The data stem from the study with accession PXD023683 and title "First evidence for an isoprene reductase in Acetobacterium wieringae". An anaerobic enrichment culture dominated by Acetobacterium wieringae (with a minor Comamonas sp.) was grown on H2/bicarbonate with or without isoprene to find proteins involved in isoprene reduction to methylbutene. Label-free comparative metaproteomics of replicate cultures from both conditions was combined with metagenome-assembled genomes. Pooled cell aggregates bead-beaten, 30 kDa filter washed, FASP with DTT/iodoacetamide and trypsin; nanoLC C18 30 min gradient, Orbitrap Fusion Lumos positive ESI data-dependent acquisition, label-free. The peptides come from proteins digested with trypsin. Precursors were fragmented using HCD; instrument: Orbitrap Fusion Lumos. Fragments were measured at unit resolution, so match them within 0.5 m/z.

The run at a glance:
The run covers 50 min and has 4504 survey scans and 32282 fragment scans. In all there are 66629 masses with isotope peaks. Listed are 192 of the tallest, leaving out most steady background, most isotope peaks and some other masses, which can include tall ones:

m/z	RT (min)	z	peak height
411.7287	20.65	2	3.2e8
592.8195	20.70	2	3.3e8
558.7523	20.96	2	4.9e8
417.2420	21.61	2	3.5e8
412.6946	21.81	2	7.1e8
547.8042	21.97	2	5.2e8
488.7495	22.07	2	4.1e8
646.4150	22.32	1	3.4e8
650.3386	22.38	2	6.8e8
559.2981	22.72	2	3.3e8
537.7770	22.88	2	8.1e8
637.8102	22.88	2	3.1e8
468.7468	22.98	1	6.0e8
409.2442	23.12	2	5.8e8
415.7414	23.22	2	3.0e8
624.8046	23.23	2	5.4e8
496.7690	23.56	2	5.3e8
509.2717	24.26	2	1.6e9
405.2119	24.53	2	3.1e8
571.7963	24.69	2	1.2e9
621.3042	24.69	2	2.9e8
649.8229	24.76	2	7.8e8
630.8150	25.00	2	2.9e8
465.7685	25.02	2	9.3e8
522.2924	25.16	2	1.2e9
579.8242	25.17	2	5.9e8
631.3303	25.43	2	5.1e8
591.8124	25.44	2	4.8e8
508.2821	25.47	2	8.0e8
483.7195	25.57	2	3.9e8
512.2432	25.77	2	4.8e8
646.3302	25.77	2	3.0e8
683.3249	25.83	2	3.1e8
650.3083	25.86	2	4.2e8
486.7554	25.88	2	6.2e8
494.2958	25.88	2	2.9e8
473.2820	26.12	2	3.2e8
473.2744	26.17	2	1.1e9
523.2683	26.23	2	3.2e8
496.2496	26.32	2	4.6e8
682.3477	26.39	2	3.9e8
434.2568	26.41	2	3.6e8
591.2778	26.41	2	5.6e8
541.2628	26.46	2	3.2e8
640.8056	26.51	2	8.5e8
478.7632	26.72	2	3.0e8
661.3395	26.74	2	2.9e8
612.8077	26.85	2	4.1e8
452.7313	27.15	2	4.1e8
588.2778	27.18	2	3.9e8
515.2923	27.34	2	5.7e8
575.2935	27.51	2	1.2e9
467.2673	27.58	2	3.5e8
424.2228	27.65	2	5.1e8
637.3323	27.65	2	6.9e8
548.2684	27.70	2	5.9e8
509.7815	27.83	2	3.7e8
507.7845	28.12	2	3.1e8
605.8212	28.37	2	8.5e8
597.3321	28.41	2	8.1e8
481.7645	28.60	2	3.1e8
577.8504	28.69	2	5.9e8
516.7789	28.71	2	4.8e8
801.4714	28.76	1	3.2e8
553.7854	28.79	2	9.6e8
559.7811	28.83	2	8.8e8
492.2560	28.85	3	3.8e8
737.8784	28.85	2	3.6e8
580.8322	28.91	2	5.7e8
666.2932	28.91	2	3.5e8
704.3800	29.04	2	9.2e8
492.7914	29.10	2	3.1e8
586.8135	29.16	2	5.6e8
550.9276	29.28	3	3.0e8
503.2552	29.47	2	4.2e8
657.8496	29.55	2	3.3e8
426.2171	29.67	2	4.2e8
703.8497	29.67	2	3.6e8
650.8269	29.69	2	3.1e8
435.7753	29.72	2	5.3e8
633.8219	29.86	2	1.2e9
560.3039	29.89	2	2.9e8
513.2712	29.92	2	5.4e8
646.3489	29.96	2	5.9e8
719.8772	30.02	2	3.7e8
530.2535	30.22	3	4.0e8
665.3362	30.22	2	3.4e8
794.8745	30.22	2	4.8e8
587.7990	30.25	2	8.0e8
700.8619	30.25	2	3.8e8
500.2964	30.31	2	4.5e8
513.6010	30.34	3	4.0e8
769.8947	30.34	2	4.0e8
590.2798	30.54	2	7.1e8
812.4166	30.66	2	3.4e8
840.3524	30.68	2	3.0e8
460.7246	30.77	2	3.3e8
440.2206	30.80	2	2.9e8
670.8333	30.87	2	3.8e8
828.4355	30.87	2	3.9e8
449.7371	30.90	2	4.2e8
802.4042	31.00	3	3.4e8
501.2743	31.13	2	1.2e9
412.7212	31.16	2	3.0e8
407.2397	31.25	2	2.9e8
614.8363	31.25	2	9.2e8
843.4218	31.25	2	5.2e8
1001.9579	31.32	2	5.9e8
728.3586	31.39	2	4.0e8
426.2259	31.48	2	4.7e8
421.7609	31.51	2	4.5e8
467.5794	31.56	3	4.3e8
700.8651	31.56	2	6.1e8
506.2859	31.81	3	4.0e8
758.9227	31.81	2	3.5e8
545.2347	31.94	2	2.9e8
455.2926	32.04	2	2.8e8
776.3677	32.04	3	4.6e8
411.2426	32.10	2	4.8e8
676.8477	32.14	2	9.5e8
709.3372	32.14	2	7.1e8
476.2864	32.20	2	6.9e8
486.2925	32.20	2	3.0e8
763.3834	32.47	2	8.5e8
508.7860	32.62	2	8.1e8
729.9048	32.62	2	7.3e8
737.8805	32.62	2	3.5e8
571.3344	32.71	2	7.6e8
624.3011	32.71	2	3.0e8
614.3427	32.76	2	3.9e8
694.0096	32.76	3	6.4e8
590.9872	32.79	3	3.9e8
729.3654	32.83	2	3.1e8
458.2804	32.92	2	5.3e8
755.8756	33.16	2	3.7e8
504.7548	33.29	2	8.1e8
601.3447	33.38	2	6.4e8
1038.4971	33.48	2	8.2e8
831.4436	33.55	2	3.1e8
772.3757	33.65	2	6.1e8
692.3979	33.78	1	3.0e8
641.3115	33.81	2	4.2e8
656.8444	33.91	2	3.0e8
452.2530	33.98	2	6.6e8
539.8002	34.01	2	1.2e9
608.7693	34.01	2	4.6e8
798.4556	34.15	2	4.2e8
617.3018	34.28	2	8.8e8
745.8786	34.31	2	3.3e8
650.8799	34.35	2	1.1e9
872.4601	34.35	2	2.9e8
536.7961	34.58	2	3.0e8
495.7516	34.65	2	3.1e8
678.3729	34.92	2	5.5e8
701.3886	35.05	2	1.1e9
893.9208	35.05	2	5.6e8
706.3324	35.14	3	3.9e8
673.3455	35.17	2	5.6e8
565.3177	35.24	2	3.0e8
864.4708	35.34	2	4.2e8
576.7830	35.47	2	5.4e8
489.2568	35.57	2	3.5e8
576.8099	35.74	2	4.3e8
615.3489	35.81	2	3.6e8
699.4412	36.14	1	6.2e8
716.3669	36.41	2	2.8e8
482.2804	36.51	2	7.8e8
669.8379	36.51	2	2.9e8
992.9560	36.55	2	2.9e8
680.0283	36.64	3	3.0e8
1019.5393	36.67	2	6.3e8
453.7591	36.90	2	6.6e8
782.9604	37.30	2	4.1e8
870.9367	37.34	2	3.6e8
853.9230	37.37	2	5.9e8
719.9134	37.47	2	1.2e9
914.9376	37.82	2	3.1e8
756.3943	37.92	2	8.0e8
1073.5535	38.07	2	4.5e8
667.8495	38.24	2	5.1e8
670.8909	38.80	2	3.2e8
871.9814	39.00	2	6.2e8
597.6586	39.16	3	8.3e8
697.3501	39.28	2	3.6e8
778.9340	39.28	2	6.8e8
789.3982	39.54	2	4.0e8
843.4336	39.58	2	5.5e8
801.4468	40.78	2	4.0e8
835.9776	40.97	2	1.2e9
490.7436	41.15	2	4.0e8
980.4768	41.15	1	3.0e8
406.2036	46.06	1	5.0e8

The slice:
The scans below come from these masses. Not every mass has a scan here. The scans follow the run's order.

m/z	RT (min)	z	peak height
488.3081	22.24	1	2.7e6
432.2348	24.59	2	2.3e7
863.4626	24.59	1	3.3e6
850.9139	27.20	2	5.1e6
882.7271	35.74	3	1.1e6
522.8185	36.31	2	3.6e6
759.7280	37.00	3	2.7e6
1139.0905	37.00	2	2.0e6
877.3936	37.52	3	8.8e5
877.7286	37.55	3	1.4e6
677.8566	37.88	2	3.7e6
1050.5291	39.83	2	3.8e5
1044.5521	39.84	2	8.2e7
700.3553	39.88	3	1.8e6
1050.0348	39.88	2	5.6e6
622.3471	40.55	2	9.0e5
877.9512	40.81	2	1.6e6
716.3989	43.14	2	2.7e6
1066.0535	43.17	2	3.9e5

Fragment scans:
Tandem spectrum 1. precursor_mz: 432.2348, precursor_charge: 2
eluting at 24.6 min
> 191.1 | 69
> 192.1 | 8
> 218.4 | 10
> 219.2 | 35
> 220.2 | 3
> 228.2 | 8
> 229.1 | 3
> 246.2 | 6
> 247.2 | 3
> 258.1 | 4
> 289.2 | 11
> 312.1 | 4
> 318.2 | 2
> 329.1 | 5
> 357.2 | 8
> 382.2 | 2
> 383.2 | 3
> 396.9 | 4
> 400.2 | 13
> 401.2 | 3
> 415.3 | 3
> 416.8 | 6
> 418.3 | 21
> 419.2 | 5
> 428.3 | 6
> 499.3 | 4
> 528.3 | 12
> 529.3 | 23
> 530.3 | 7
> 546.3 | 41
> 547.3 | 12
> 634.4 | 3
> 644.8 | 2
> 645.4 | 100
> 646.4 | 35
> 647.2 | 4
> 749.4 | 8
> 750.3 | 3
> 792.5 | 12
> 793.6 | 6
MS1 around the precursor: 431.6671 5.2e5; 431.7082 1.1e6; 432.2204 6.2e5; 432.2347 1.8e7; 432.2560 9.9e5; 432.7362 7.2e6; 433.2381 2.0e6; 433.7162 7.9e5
Possible peptides: {"AFVQEAAK": "99%"}
Annotated peaks: {"a_2": 191.1, "y_2": 218.4, "b_2": 219.2, "y_3": 289.2, "b_3": 318.2, "y_7 2+": 396.9, "y_4-H2O": 400.2, "y_4": 418.3, "y_4 iso1": 419.2, "b_4-H2O": 428.3, "y_5-H2O": 528.3, "y_5-NH3": 529.3, "y_5-NH3 iso1": 530.3, "y_5": 546.3, "y_5 iso1": 547.3, "y_6": 645.4, "y_7": 792.5, "y_7 iso1": 793.6}

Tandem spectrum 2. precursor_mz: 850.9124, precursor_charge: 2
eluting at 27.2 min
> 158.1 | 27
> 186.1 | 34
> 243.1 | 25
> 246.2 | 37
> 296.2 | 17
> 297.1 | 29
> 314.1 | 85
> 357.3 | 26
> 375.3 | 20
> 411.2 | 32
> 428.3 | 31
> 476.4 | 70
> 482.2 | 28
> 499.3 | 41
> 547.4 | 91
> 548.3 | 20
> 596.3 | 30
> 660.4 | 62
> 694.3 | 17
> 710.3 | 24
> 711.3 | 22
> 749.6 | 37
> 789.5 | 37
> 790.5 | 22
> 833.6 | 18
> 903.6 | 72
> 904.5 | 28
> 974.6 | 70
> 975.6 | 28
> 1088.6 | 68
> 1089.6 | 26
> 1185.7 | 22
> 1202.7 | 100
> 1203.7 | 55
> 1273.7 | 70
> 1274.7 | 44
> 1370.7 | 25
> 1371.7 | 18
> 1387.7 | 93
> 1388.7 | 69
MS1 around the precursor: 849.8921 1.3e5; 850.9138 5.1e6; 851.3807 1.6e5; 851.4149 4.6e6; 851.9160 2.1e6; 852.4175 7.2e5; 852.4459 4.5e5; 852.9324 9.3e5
Possible peptides: {"NAQNANNANELATEVK": "99%"}
Annotated peaks: {"a_2": 158.1, "b_2": 186.1, "y_2": 246.2, "b_3-H2O": 296.2, "b_3-NH3": 297.1, "b_3": 314.1, "y_3-H2O": 357.3, "y_3": 375.3, "b_4-NH3": 411.2, "b_4": 428.3, "y_4": 476.4, "b_5-NH3": 482.2, "b_5": 499.3, "y_5": 547.4, "y_5 iso1": 548.3, "b_6-NH3": 596.3, "y_6": 660.4, "y_13 2+": 694.3, "b_7-NH3": 710.3, "y_7": 789.5, "y_7 iso1": 790.5, "y_8": 903.6, "y_8 iso1": 904.5, "y_9": 974.6, "y_9 iso1": 975.6, "y_10": 1088.6, "y_10 iso1": 1089.6, "y_11-NH3": 1185.7, "y_11": 1202.7, "y_11 iso1": 1203.7, "y_12": 1273.7, "y_12 iso1": 1274.7, "y_13-NH3": 1370.7, "y_13-NH3 iso1": 1371.7, "y_13": 1387.7, "y_13 iso1": 1388.7}

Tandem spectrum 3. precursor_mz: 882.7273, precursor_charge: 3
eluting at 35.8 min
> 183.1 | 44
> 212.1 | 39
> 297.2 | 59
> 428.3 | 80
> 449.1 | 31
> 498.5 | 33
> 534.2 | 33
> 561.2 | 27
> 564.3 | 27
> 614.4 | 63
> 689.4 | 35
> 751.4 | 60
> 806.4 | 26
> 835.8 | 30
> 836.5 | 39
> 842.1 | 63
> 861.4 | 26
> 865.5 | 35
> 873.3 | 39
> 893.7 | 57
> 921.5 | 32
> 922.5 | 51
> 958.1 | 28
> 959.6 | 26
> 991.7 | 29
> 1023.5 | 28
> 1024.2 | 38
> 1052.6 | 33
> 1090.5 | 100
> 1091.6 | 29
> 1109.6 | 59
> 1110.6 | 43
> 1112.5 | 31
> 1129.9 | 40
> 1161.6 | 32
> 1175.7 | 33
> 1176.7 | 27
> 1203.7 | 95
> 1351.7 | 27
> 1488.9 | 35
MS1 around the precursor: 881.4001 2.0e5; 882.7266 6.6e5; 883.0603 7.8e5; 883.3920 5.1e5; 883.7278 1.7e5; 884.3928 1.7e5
Possible peptides: {"GGPIFEMEDGDM(ox)EIGMGIHGEPGVR": "98%"}
Annotated peaks: {"b_3": 212.1, "y_4": 428.3, "y_6": 614.4, "y_7": 751.4, "y_22-H2O 3+": 806.4, "y_16 2+": 835.8, "b_8": 861.4, "y_17 2+": 893.7, "y_9": 921.5, "y_18 2+": 958.1, "y_19 2+": 1023.5, "y_10": 1052.6, "y_11": 1109.6, "y_11 iso1": 1110.6, "y_21 2+": 1161.6, "y_13": 1351.7}

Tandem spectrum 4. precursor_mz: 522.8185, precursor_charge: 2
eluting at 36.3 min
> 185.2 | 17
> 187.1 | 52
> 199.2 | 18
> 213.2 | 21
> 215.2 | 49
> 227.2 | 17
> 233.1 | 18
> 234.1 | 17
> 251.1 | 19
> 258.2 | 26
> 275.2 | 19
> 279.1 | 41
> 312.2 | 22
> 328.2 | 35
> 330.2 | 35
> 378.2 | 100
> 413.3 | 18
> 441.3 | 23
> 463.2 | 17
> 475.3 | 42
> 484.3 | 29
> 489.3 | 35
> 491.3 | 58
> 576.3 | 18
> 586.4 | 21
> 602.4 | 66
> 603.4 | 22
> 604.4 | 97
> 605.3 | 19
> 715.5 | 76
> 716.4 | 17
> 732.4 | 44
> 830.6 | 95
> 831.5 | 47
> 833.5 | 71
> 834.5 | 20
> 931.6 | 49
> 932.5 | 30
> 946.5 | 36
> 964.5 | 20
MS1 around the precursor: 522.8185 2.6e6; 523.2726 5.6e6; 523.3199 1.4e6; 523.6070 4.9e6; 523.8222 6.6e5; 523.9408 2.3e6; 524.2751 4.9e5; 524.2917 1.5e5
Possible peptides: {"LTDIIAAISK": "99%"}
Annotated peaks: {"a_2": 187.1, "b_2": 215.2, "y_2": 234.1, "b_3-H2O": 312.2, "b_3": 330.2, "y_5": 489.3, "y_6": 602.4, "y_6 iso1": 603.4, "y_7": 715.5, "y_7 iso1": 716.4, "y_8": 830.6, "y_8 iso1": 831.5, "y_9": 931.6, "y_9 iso1": 932.5}

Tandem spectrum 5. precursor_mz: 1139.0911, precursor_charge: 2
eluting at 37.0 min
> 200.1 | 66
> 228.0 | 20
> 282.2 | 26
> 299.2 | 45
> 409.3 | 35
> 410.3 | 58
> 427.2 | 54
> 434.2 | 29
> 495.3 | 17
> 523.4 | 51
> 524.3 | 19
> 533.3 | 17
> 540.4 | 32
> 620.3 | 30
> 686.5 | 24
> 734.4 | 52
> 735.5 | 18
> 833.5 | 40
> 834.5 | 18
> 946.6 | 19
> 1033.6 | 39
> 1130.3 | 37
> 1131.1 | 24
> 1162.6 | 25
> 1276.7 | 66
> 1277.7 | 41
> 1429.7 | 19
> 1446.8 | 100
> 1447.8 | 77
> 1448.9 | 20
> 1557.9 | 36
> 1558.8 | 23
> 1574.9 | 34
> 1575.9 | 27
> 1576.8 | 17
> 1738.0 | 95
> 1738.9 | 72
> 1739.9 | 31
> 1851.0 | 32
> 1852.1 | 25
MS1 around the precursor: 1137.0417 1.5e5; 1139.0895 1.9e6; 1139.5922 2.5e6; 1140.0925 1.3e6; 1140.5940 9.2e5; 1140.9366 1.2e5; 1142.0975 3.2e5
Possible peptides: {"QVAQIYQGINESLVNSVDATK": "99%"}
Annotated peaks: {"a_2": 200.1, "b_2": 228.0, "b_3-NH3": 282.2, "b_3": 299.2, "b_4-H2O": 409.3, "b_4-NH3": 410.3, "b_4": 427.2, "y_4": 434.2, "b_5-NH3": 523.4, "b_5-NH3 iso1": 524.3, "y_5": 533.3, "b_5": 540.4, "y_6": 620.3, "b_6-NH3 or y_13-H2O 2+": 686.5, "y_7": 734.4, "y_7 iso1": 735.5, "y_8": 833.5, "y_8 iso1": 834.5, "y_9": 946.6, "y_10": 1033.6, "parent-H2O 2+": 1130.3, "y_11": 1162.6, "y_12": 1276.7, "y_12 iso1": 1277.7, "y_14-NH3": 1429.7, "y_14": 1446.8, "y_14 iso1": 1447.8, "y_15": 1574.9, "y_15 iso1": 1575.9, "y_16": 1738.0, "y_16 iso1": 1738.9, "y_17": 1851.0, "y_17 iso1": 1852.1}

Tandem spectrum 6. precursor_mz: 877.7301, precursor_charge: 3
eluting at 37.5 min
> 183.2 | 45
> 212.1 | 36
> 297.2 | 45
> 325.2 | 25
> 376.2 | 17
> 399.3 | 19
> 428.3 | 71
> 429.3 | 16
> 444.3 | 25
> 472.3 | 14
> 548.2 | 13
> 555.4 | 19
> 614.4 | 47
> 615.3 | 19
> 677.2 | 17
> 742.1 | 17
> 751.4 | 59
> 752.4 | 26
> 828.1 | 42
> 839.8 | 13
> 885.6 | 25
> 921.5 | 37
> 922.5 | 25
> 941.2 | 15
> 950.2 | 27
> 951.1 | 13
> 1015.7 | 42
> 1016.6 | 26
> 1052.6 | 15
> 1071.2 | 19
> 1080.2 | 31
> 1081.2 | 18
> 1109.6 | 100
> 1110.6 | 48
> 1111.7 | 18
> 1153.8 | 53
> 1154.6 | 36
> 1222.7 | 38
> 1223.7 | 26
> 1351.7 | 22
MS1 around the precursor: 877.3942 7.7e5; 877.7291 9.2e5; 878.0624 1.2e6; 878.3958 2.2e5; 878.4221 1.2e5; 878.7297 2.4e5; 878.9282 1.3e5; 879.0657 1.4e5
Possible peptides: {"GGPIFEMEDGDMEIGMGIHGEPGVR with an M+1 precursor": "99%"}
Annotated peaks: {"b_3": 212.1, "a_4": 297.2, "b_4": 325.2, "y_7 2+": 376.2, "y_4": 428.3, "y_4 iso1": 429.3, "a_5": 444.3, "b_5": 472.3, "y_11 2+": 555.4, "y_6": 614.4, "y_6 iso1": 615.3, "y_14 2+": 742.1, "y_7": 751.4, "y_7 iso1": 752.4, "y_16 2+": 828.1, "y_17 2+": 885.6, "y_9": 921.5, "y_9 iso1": 922.5, "y_18 2+": 950.2, "y_19 2+": 1015.7, "y_10": 1052.6, "y_20-H2O 2+": 1071.2, "y_20 2+": 1080.2, "y_11": 1109.6, "y_11 iso1": 1110.6, "y_21 2+": 1153.8, "y_12": 1222.7, "y_12 iso1": 1223.7, "y_13": 1351.7}

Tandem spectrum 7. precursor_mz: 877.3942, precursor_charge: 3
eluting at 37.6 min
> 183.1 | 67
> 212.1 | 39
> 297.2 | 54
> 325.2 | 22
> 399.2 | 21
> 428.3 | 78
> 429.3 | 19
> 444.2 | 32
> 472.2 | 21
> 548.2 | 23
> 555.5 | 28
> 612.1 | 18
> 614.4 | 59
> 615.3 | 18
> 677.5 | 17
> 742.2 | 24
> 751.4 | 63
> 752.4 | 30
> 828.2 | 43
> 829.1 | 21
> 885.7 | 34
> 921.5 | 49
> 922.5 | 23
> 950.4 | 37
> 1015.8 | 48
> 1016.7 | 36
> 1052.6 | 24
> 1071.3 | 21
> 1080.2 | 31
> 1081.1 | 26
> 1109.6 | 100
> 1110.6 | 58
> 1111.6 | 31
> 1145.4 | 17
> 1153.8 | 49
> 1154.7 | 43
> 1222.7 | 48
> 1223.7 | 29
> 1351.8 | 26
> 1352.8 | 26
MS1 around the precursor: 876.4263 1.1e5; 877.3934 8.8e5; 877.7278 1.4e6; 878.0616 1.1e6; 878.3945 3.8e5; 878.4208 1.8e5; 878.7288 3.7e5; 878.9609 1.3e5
Against scan 3, this peptide measures about 16.00 Da lighter. Shared peaks include scan 3's b_3, y_4, y_6, y_7, y_9, y_10, y_11 and y_13. Shifted by that mass, divided by the ion's charge: that scan's y_16 2+ to 828.2, y_17 2+ to 885.7, y_18 2+ to 950.4, y_19 2+ to 1015.8, y_21 2+ to 1153.8.
Possible peptides: {"GGPIFEMEDGDMEIGMGIHGEPGVR": "99%"}
Annotated peaks: {"b_3": 212.1, "b_4": 325.2, "y_4": 428.3, "y_4 iso1": 429.3, "b_5": 472.2, "y_11 2+": 555.5, "y_12 2+": 612.1, "y_6": 614.4, "y_6 iso1": 615.3, "y_19 3+": 677.5, "y_14 2+": 742.2, "y_7": 751.4, "y_7 iso1": 752.4, "y_16 2+": 828.2, "y_17 2+": 885.7, "y_9": 921.5, "y_9 iso1": 922.5, "y_18 2+": 950.4, "y_19 2+": 1015.8, "y_10": 1052.6, "y_20 2+": 1080.2, "y_11": 1109.6, "y_11 iso1": 1110.6, "y_21 2+": 1153.8, "y_12": 1222.7, "y_12 iso1": 1223.7, "y_13": 1351.8, "y_13 iso1": 1352.8}

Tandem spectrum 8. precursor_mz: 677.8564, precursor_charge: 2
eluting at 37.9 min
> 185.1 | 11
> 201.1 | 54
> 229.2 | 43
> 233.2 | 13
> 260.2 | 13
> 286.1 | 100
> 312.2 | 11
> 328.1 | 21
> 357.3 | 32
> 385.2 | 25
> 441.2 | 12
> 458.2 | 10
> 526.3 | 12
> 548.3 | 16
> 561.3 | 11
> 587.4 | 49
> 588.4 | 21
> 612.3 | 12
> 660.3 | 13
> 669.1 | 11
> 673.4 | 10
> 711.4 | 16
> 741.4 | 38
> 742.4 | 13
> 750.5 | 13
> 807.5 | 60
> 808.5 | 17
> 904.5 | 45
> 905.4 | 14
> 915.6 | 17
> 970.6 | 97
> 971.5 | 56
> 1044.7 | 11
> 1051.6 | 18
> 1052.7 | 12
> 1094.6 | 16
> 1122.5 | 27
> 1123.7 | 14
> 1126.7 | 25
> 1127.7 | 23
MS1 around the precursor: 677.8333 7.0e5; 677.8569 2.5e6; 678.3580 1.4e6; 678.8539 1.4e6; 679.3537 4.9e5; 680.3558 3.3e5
Possible peptides: {"DLGVYGYPMVIK": "99%"}
Annotated peaks: {"a_2": 201.1, "b_2": 229.2, "y_2": 260.2, "b_3": 286.1, "a_4": 357.3, "b_4": 385.2, "b_5": 548.3, "y_5": 587.4, "y_5 iso1": 588.4, "parent-H2O 2+": 669.1, "y_6": 750.5, "y_7": 807.5, "y_7 iso1": 808.5, "y_8": 970.6, "y_8 iso1": 971.5, "y_9-H2O": 1051.6, "y_9-H2O iso1": 1052.7, "y_10": 1126.7}

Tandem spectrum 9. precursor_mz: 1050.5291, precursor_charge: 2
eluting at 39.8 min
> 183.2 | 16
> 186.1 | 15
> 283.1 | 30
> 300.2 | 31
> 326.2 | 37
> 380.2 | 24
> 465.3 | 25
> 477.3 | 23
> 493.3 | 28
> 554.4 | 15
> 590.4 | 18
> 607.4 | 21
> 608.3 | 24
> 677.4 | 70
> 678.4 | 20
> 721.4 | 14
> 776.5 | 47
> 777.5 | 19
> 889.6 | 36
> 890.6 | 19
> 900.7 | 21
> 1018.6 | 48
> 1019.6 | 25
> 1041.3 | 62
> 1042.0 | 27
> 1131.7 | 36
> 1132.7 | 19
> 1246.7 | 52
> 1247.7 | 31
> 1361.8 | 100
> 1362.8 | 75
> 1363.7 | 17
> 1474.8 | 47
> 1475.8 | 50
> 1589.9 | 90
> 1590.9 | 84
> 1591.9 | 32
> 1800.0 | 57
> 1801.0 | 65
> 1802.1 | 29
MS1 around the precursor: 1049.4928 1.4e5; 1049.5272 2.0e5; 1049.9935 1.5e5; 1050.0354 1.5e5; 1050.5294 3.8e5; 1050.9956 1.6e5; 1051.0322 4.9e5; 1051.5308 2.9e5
Possible peptides: {"QGNPIDIDDLEIVSLNTSR with an M+1 precursor": "80%"}
Annotated peaks: {"b_2": 186.1, "b_3-NH3": 283.1, "b_3": 300.2, "b_4-NH3": 380.2, "y_4": 477.3, "b_5-NH3": 493.3, "y_5": 590.4, "b_6-H2O": 607.4, "b_6-NH3": 608.3, "y_6": 677.4, "y_6 iso1": 678.4, "b_7-NH3": 721.4, "y_7": 776.5, "y_7 iso1": 777.5, "y_8": 889.6, "y_8 iso1": 890.6, "y_16 2+": 900.7, "y_9": 1018.6, "y_9 iso1": 1019.6, "parent-H2O 2+": 1041.3, "y_10": 1131.7, "y_10 iso1": 1132.7, "y_11": 1246.7, "y_11 iso1": 1247.7, "y_12": 1361.8, "y_12 iso1": 1362.8, "y_13": 1474.8, "y_13 iso1": 1475.8, "y_14": 1589.9, "y_14 iso1": 1590.9, "y_16": 1800.0, "y_16 iso1": 1801.0}

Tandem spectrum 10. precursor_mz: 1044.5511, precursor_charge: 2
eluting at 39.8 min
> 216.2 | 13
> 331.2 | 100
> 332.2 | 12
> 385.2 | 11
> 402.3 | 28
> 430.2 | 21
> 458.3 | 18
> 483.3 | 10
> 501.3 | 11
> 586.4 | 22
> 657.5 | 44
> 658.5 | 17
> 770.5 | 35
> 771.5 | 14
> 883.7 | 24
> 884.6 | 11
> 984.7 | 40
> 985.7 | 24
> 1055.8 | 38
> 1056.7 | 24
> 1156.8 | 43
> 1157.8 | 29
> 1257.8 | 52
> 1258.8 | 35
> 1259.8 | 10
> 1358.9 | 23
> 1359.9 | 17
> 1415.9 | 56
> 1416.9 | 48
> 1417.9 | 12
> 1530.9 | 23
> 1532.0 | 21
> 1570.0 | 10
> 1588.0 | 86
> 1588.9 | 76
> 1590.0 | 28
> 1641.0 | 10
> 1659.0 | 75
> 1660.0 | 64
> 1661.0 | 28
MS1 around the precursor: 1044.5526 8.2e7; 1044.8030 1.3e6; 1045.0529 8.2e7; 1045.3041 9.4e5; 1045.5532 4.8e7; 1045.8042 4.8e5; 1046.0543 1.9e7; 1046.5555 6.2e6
Possible peptides: {"TNDVAGDGTTTATLLAQAIVR": "99%"}
Annotated peaks: {"b_2": 216.2, "b_3": 331.2, "a_4": 402.3, "b_4": 430.2, "y_4": 458.3, "b_5-H2O": 483.3, "b_5": 501.3, "y_5": 586.4, "y_6": 657.5, "y_6 iso1": 658.5, "y_7": 770.5, "y_7 iso1": 771.5, "y_8": 883.7, "y_8 iso1": 884.6, "y_9": 984.7, "y_9 iso1": 985.7, "y_10": 1055.8, "y_10 iso1": 1056.7, "y_11": 1156.8, "y_11 iso1": 1157.8, "y_12": 1257.8, "y_12 iso1": 1258.8, "y_13": 1358.9, "y_13 iso1": 1359.9, "y_14": 1415.9, "y_14 iso1": 1416.9, "y_15": 1530.9, "y_15 iso1": 1532.0, "y_16-H2O": 1570.0, "y_16": 1588.0, "y_16 iso1": 1588.9, "y_17-H2O": 1641.0, "y_17": 1659.0, "y_17 iso1": 1660.0}

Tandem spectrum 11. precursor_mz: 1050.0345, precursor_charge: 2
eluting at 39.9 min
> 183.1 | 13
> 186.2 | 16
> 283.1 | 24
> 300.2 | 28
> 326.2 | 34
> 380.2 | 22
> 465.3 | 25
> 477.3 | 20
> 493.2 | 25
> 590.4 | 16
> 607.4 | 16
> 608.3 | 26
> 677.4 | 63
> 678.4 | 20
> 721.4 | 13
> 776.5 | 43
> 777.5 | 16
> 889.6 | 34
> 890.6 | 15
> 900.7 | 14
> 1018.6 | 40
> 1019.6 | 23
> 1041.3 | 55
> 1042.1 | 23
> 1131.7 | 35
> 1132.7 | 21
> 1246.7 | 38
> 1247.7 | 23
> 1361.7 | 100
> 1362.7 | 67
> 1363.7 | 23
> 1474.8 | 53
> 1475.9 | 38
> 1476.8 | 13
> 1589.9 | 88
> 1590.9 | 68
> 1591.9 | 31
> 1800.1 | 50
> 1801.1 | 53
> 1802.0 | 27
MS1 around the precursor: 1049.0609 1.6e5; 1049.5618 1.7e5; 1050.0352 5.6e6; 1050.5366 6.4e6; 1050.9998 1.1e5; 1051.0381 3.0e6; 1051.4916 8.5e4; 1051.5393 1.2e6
Possible peptides: {"QGNPIDIDDLEIVSLNTSR": "99%"}
Annotated peaks: {"b_2": 186.2, "b_3-NH3": 283.1, "b_3": 300.2, "b_4-NH3": 380.2, "y_4": 477.3, "b_5-NH3": 493.2, "y_5": 590.4, "b_6-H2O": 607.4, "b_6-NH3": 608.3, "y_6": 677.4, "y_6 iso1": 678.4, "b_7-NH3": 721.4, "y_7": 776.5, "y_7 iso1": 777.5, "y_8": 889.6, "y_8 iso1": 890.6, "y_16 2+": 900.7, "y_9": 1018.6, "y_9 iso1": 1019.6, "parent-H2O 2+": 1041.3, "y_10": 1131.7, "y_10 iso1": 1132.7, "y_11": 1246.7, "y_11 iso1": 1247.7, "y_12": 1361.7, "y_12 iso1": 1362.7, "y_13": 1474.8, "y_13 iso1": 1475.9, "y_14": 1589.9, "y_14 iso1": 1590.9, "y_16": 1800.1, "y_16 iso1": 1801.1}

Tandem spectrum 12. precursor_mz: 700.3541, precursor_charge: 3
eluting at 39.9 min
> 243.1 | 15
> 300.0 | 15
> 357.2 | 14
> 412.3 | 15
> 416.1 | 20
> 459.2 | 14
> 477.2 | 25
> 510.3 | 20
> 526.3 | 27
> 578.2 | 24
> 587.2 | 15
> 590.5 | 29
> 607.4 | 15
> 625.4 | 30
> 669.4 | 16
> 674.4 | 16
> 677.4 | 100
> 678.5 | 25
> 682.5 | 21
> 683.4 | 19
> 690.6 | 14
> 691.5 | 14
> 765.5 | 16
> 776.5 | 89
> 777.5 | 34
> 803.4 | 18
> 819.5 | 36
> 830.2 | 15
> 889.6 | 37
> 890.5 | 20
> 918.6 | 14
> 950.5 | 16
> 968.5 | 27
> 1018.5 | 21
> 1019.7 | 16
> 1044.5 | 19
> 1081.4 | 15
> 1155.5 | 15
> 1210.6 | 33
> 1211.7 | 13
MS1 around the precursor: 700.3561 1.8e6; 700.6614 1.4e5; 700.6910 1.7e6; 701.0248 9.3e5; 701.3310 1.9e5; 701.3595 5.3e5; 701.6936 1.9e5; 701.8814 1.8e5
The same neutral mass as scan 11, at another charge and at about the same time. Shared peaks include that scan's b_3, y_4, y_5, y_6, y_7, y_8 and y_9.
Possible peptides: {"QGNPIDIDDLEIVSLNTSR": "90%"}
Annotated peaks: {"b_3": 300.0, "y_4-H2O": 459.2, "y_4": 477.2, "b_5": 510.3, "y_5": 590.5, "b_6-H2O": 607.4, "b_6": 625.4, "y_6": 677.4, "y_6 iso1": 678.5, "y_7": 776.5, "y_7 iso1": 777.5, "y_8": 889.6, "y_8 iso1": 890.5, "b_9-H2O": 950.5, "b_9": 968.5, "y_9": 1018.5, "y_9 iso1": 1019.7, "b_11": 1210.6, "b_11 iso1": 1211.7}

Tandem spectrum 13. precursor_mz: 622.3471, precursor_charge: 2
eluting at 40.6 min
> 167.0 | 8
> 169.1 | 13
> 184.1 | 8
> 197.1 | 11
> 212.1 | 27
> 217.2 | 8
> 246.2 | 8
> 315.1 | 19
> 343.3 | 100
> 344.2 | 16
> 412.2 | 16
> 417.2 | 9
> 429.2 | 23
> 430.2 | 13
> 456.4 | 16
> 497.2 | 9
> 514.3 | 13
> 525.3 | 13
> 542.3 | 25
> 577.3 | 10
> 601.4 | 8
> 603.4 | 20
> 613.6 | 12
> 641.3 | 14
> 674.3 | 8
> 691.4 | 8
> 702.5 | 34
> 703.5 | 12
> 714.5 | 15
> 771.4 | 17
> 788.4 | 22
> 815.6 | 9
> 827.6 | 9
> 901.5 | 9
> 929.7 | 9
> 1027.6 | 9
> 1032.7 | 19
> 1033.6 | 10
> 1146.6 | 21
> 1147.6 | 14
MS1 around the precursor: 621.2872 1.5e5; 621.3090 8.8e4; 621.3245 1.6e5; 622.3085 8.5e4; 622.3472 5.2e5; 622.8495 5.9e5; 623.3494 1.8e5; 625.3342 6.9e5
Possible peptides: {"SEAEILALLER": "70%"}
Annotated peaks: {"b_2": 217.2, "y_3 or b_4": 417.2, "y_9 2+": 514.3, "y_5": 601.4, "parent-H2O 2+": 613.6, "y_6 or b_7": 714.5, "y_7 or b_8": 827.6, "y_9": 1027.6}

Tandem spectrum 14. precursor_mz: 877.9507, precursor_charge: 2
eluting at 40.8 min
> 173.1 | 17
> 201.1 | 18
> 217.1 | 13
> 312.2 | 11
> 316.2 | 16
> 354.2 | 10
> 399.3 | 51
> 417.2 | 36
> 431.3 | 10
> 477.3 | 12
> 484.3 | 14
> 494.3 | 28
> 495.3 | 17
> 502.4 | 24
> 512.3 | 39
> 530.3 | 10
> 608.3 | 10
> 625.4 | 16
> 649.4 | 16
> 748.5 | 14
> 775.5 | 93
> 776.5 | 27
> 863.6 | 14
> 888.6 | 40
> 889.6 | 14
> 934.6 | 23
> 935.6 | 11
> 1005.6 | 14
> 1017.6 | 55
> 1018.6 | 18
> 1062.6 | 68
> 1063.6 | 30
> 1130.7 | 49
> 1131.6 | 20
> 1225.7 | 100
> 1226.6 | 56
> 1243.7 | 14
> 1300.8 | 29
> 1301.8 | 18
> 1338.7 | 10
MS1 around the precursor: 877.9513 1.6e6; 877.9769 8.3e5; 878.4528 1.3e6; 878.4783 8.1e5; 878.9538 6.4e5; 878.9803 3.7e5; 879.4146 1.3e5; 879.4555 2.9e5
Possible peptides: {"SLDTIYGAADVFANAVK": "99%"}
Annotated peaks: {"a_2": 173.1, "b_2": 201.1, "b_3": 316.2, "b_4-H2O": 399.3, "b_4": 417.2, "y_4": 431.3, "y_5-H2O": 484.3, "y_10-H2O 2+": 494.3, "y_5": 502.4, "b_5-H2O": 512.3, "b_5": 530.3, "y_6": 649.4, "y_7": 748.5, "y_8": 863.6, "y_9": 934.6, "y_9 iso1": 935.6, "y_10": 1005.6, "y_11": 1062.6, "y_11 iso1": 1063.6, "y_12": 1225.7, "y_12 iso1": 1226.6, "y_13": 1338.7}

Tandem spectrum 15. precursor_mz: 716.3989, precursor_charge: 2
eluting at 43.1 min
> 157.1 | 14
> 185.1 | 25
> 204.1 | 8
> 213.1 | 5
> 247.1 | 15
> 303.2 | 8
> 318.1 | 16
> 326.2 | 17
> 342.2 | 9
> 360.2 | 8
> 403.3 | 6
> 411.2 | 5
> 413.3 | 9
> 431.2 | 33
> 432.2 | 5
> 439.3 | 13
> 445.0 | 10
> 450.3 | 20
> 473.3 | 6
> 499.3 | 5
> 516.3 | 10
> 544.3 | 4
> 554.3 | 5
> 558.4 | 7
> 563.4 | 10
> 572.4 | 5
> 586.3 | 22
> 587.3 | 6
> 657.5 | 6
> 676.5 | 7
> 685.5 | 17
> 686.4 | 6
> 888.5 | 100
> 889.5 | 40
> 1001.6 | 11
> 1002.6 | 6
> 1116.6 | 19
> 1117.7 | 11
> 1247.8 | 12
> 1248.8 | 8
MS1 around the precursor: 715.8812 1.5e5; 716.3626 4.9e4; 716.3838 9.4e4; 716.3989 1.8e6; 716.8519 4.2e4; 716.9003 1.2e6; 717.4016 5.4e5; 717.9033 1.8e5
Possible peptides: {"LAMDIPDIIFVGK": "99%"}
Annotated peaks: {"a_2": 157.1, "b_2": 185.1, "y_2": 204.1, "y_3": 303.2, "a_4": 403.3, "b_4-H2O": 413.3, "b_4": 431.2, "y_8 2+": 445.0, "y_4": 450.3, "a_5": 516.3, "b_5": 544.3, "y_5": 563.4, "y_6": 676.5, "y_8": 888.5, "y_8 iso1": 889.5, "y_9": 1001.6, "y_9 iso1": 1002.6, "y_10": 1116.6, "y_10 iso1": 1117.7, "y_11": 1247.8, "y_11 iso1": 1248.8}

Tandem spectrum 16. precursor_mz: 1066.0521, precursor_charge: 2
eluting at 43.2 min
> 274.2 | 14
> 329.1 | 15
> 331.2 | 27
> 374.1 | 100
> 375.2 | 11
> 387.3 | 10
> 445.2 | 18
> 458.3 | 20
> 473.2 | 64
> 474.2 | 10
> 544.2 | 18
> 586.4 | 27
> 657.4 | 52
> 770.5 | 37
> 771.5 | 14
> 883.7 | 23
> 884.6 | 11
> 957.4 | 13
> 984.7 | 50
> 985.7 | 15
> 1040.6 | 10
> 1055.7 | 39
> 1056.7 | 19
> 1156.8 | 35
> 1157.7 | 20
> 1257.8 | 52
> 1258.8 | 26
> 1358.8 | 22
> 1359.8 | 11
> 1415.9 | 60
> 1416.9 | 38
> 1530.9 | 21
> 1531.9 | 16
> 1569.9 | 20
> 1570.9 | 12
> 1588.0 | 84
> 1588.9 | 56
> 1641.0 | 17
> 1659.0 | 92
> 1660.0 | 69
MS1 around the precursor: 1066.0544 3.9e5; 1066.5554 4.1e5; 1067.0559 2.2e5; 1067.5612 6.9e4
Against scan 10, the neutral mass is about 43.00 Da heavier. The peaks in common include that scan's y_10, y_11, y_12, y_13, y_14, y_15, y_16 and y_17. Moved by the same mass: scan 10's b_3 to 374.1, b_4 to 473.2, b_5 to 544.2.
Possible peptides: {"(carb)-TNDVAGDGTTTATLLAQAIVR": "80%"}
Annotated peaks: {"y_2": 274.2, "b_3": 374.1, "b_3 iso1": 375.2, "y_3": 387.3, "a_4": 445.2, "y_4": 458.3, "b_4": 473.2, "b_4 iso1": 474.2, "b_5": 544.2, "y_5": 586.4, "y_6": 657.4, "y_7": 770.5, "y_7 iso1": 771.5, "y_8": 883.7, "y_8 iso1": 884.6, "b_10-H2O": 957.4, "y_9": 984.7, "y_9 iso1": 985.7, "y_10": 1055.7, "y_10 iso1": 1056.7, "y_11": 1156.8, "y_11 iso1": 1157.7, "y_12": 1257.8, "y_12 iso1": 1258.8, "y_13": 1358.8, "y_13 iso1": 1359.8, "y_14": 1415.9, "y_14 iso1": 1416.9, "y_15": 1530.9, "y_15 iso1": 1531.9, "y_16-H2O": 1569.9, "y_16": 1588.0, "y_16 iso1": 1588.9, "y_17-H2O": 1641.0, "y_17": 1659.0, "y_17 iso1": 1660.0}

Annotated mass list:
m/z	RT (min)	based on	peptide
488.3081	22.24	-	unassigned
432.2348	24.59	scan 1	AFVQEAAK
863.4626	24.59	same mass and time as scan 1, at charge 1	AFVQEAAK
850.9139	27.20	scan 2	NAQNANNANELATEVK
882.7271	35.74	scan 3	GGPIFEMEDGDM(ox)EIGMGIHGEPGVR
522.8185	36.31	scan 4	LTDIIAAISK
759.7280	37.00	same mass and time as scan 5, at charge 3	QVAQIYQGINESLVNSVDATK
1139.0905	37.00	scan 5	QVAQIYQGINESLVNSVDATK
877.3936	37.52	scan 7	GGPIFEMEDGDMEIGMGIHGEPGVR
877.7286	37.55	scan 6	GGPIFEMEDGDMEIGMGIHGEPGVR with an M+1 precursor
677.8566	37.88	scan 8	DLGVYGYPMVIK
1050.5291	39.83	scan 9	QGNPIDIDDLEIVSLNTSR with an M+1 precursor (uncertain)
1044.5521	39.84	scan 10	TNDVAGDGTTTATLLAQAIVR
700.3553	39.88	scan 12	QGNPIDIDDLEIVSLNTSR
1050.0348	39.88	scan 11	QGNPIDIDDLEIVSLNTSR
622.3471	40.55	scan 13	SEAEILALLER (uncertain)
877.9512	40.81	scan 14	SLDTIYGAADVFANAVK
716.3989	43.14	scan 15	LAMDIPDIIFVGK
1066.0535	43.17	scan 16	(carb)-TNDVAGDGTTTATLLAQAIVR (uncertain)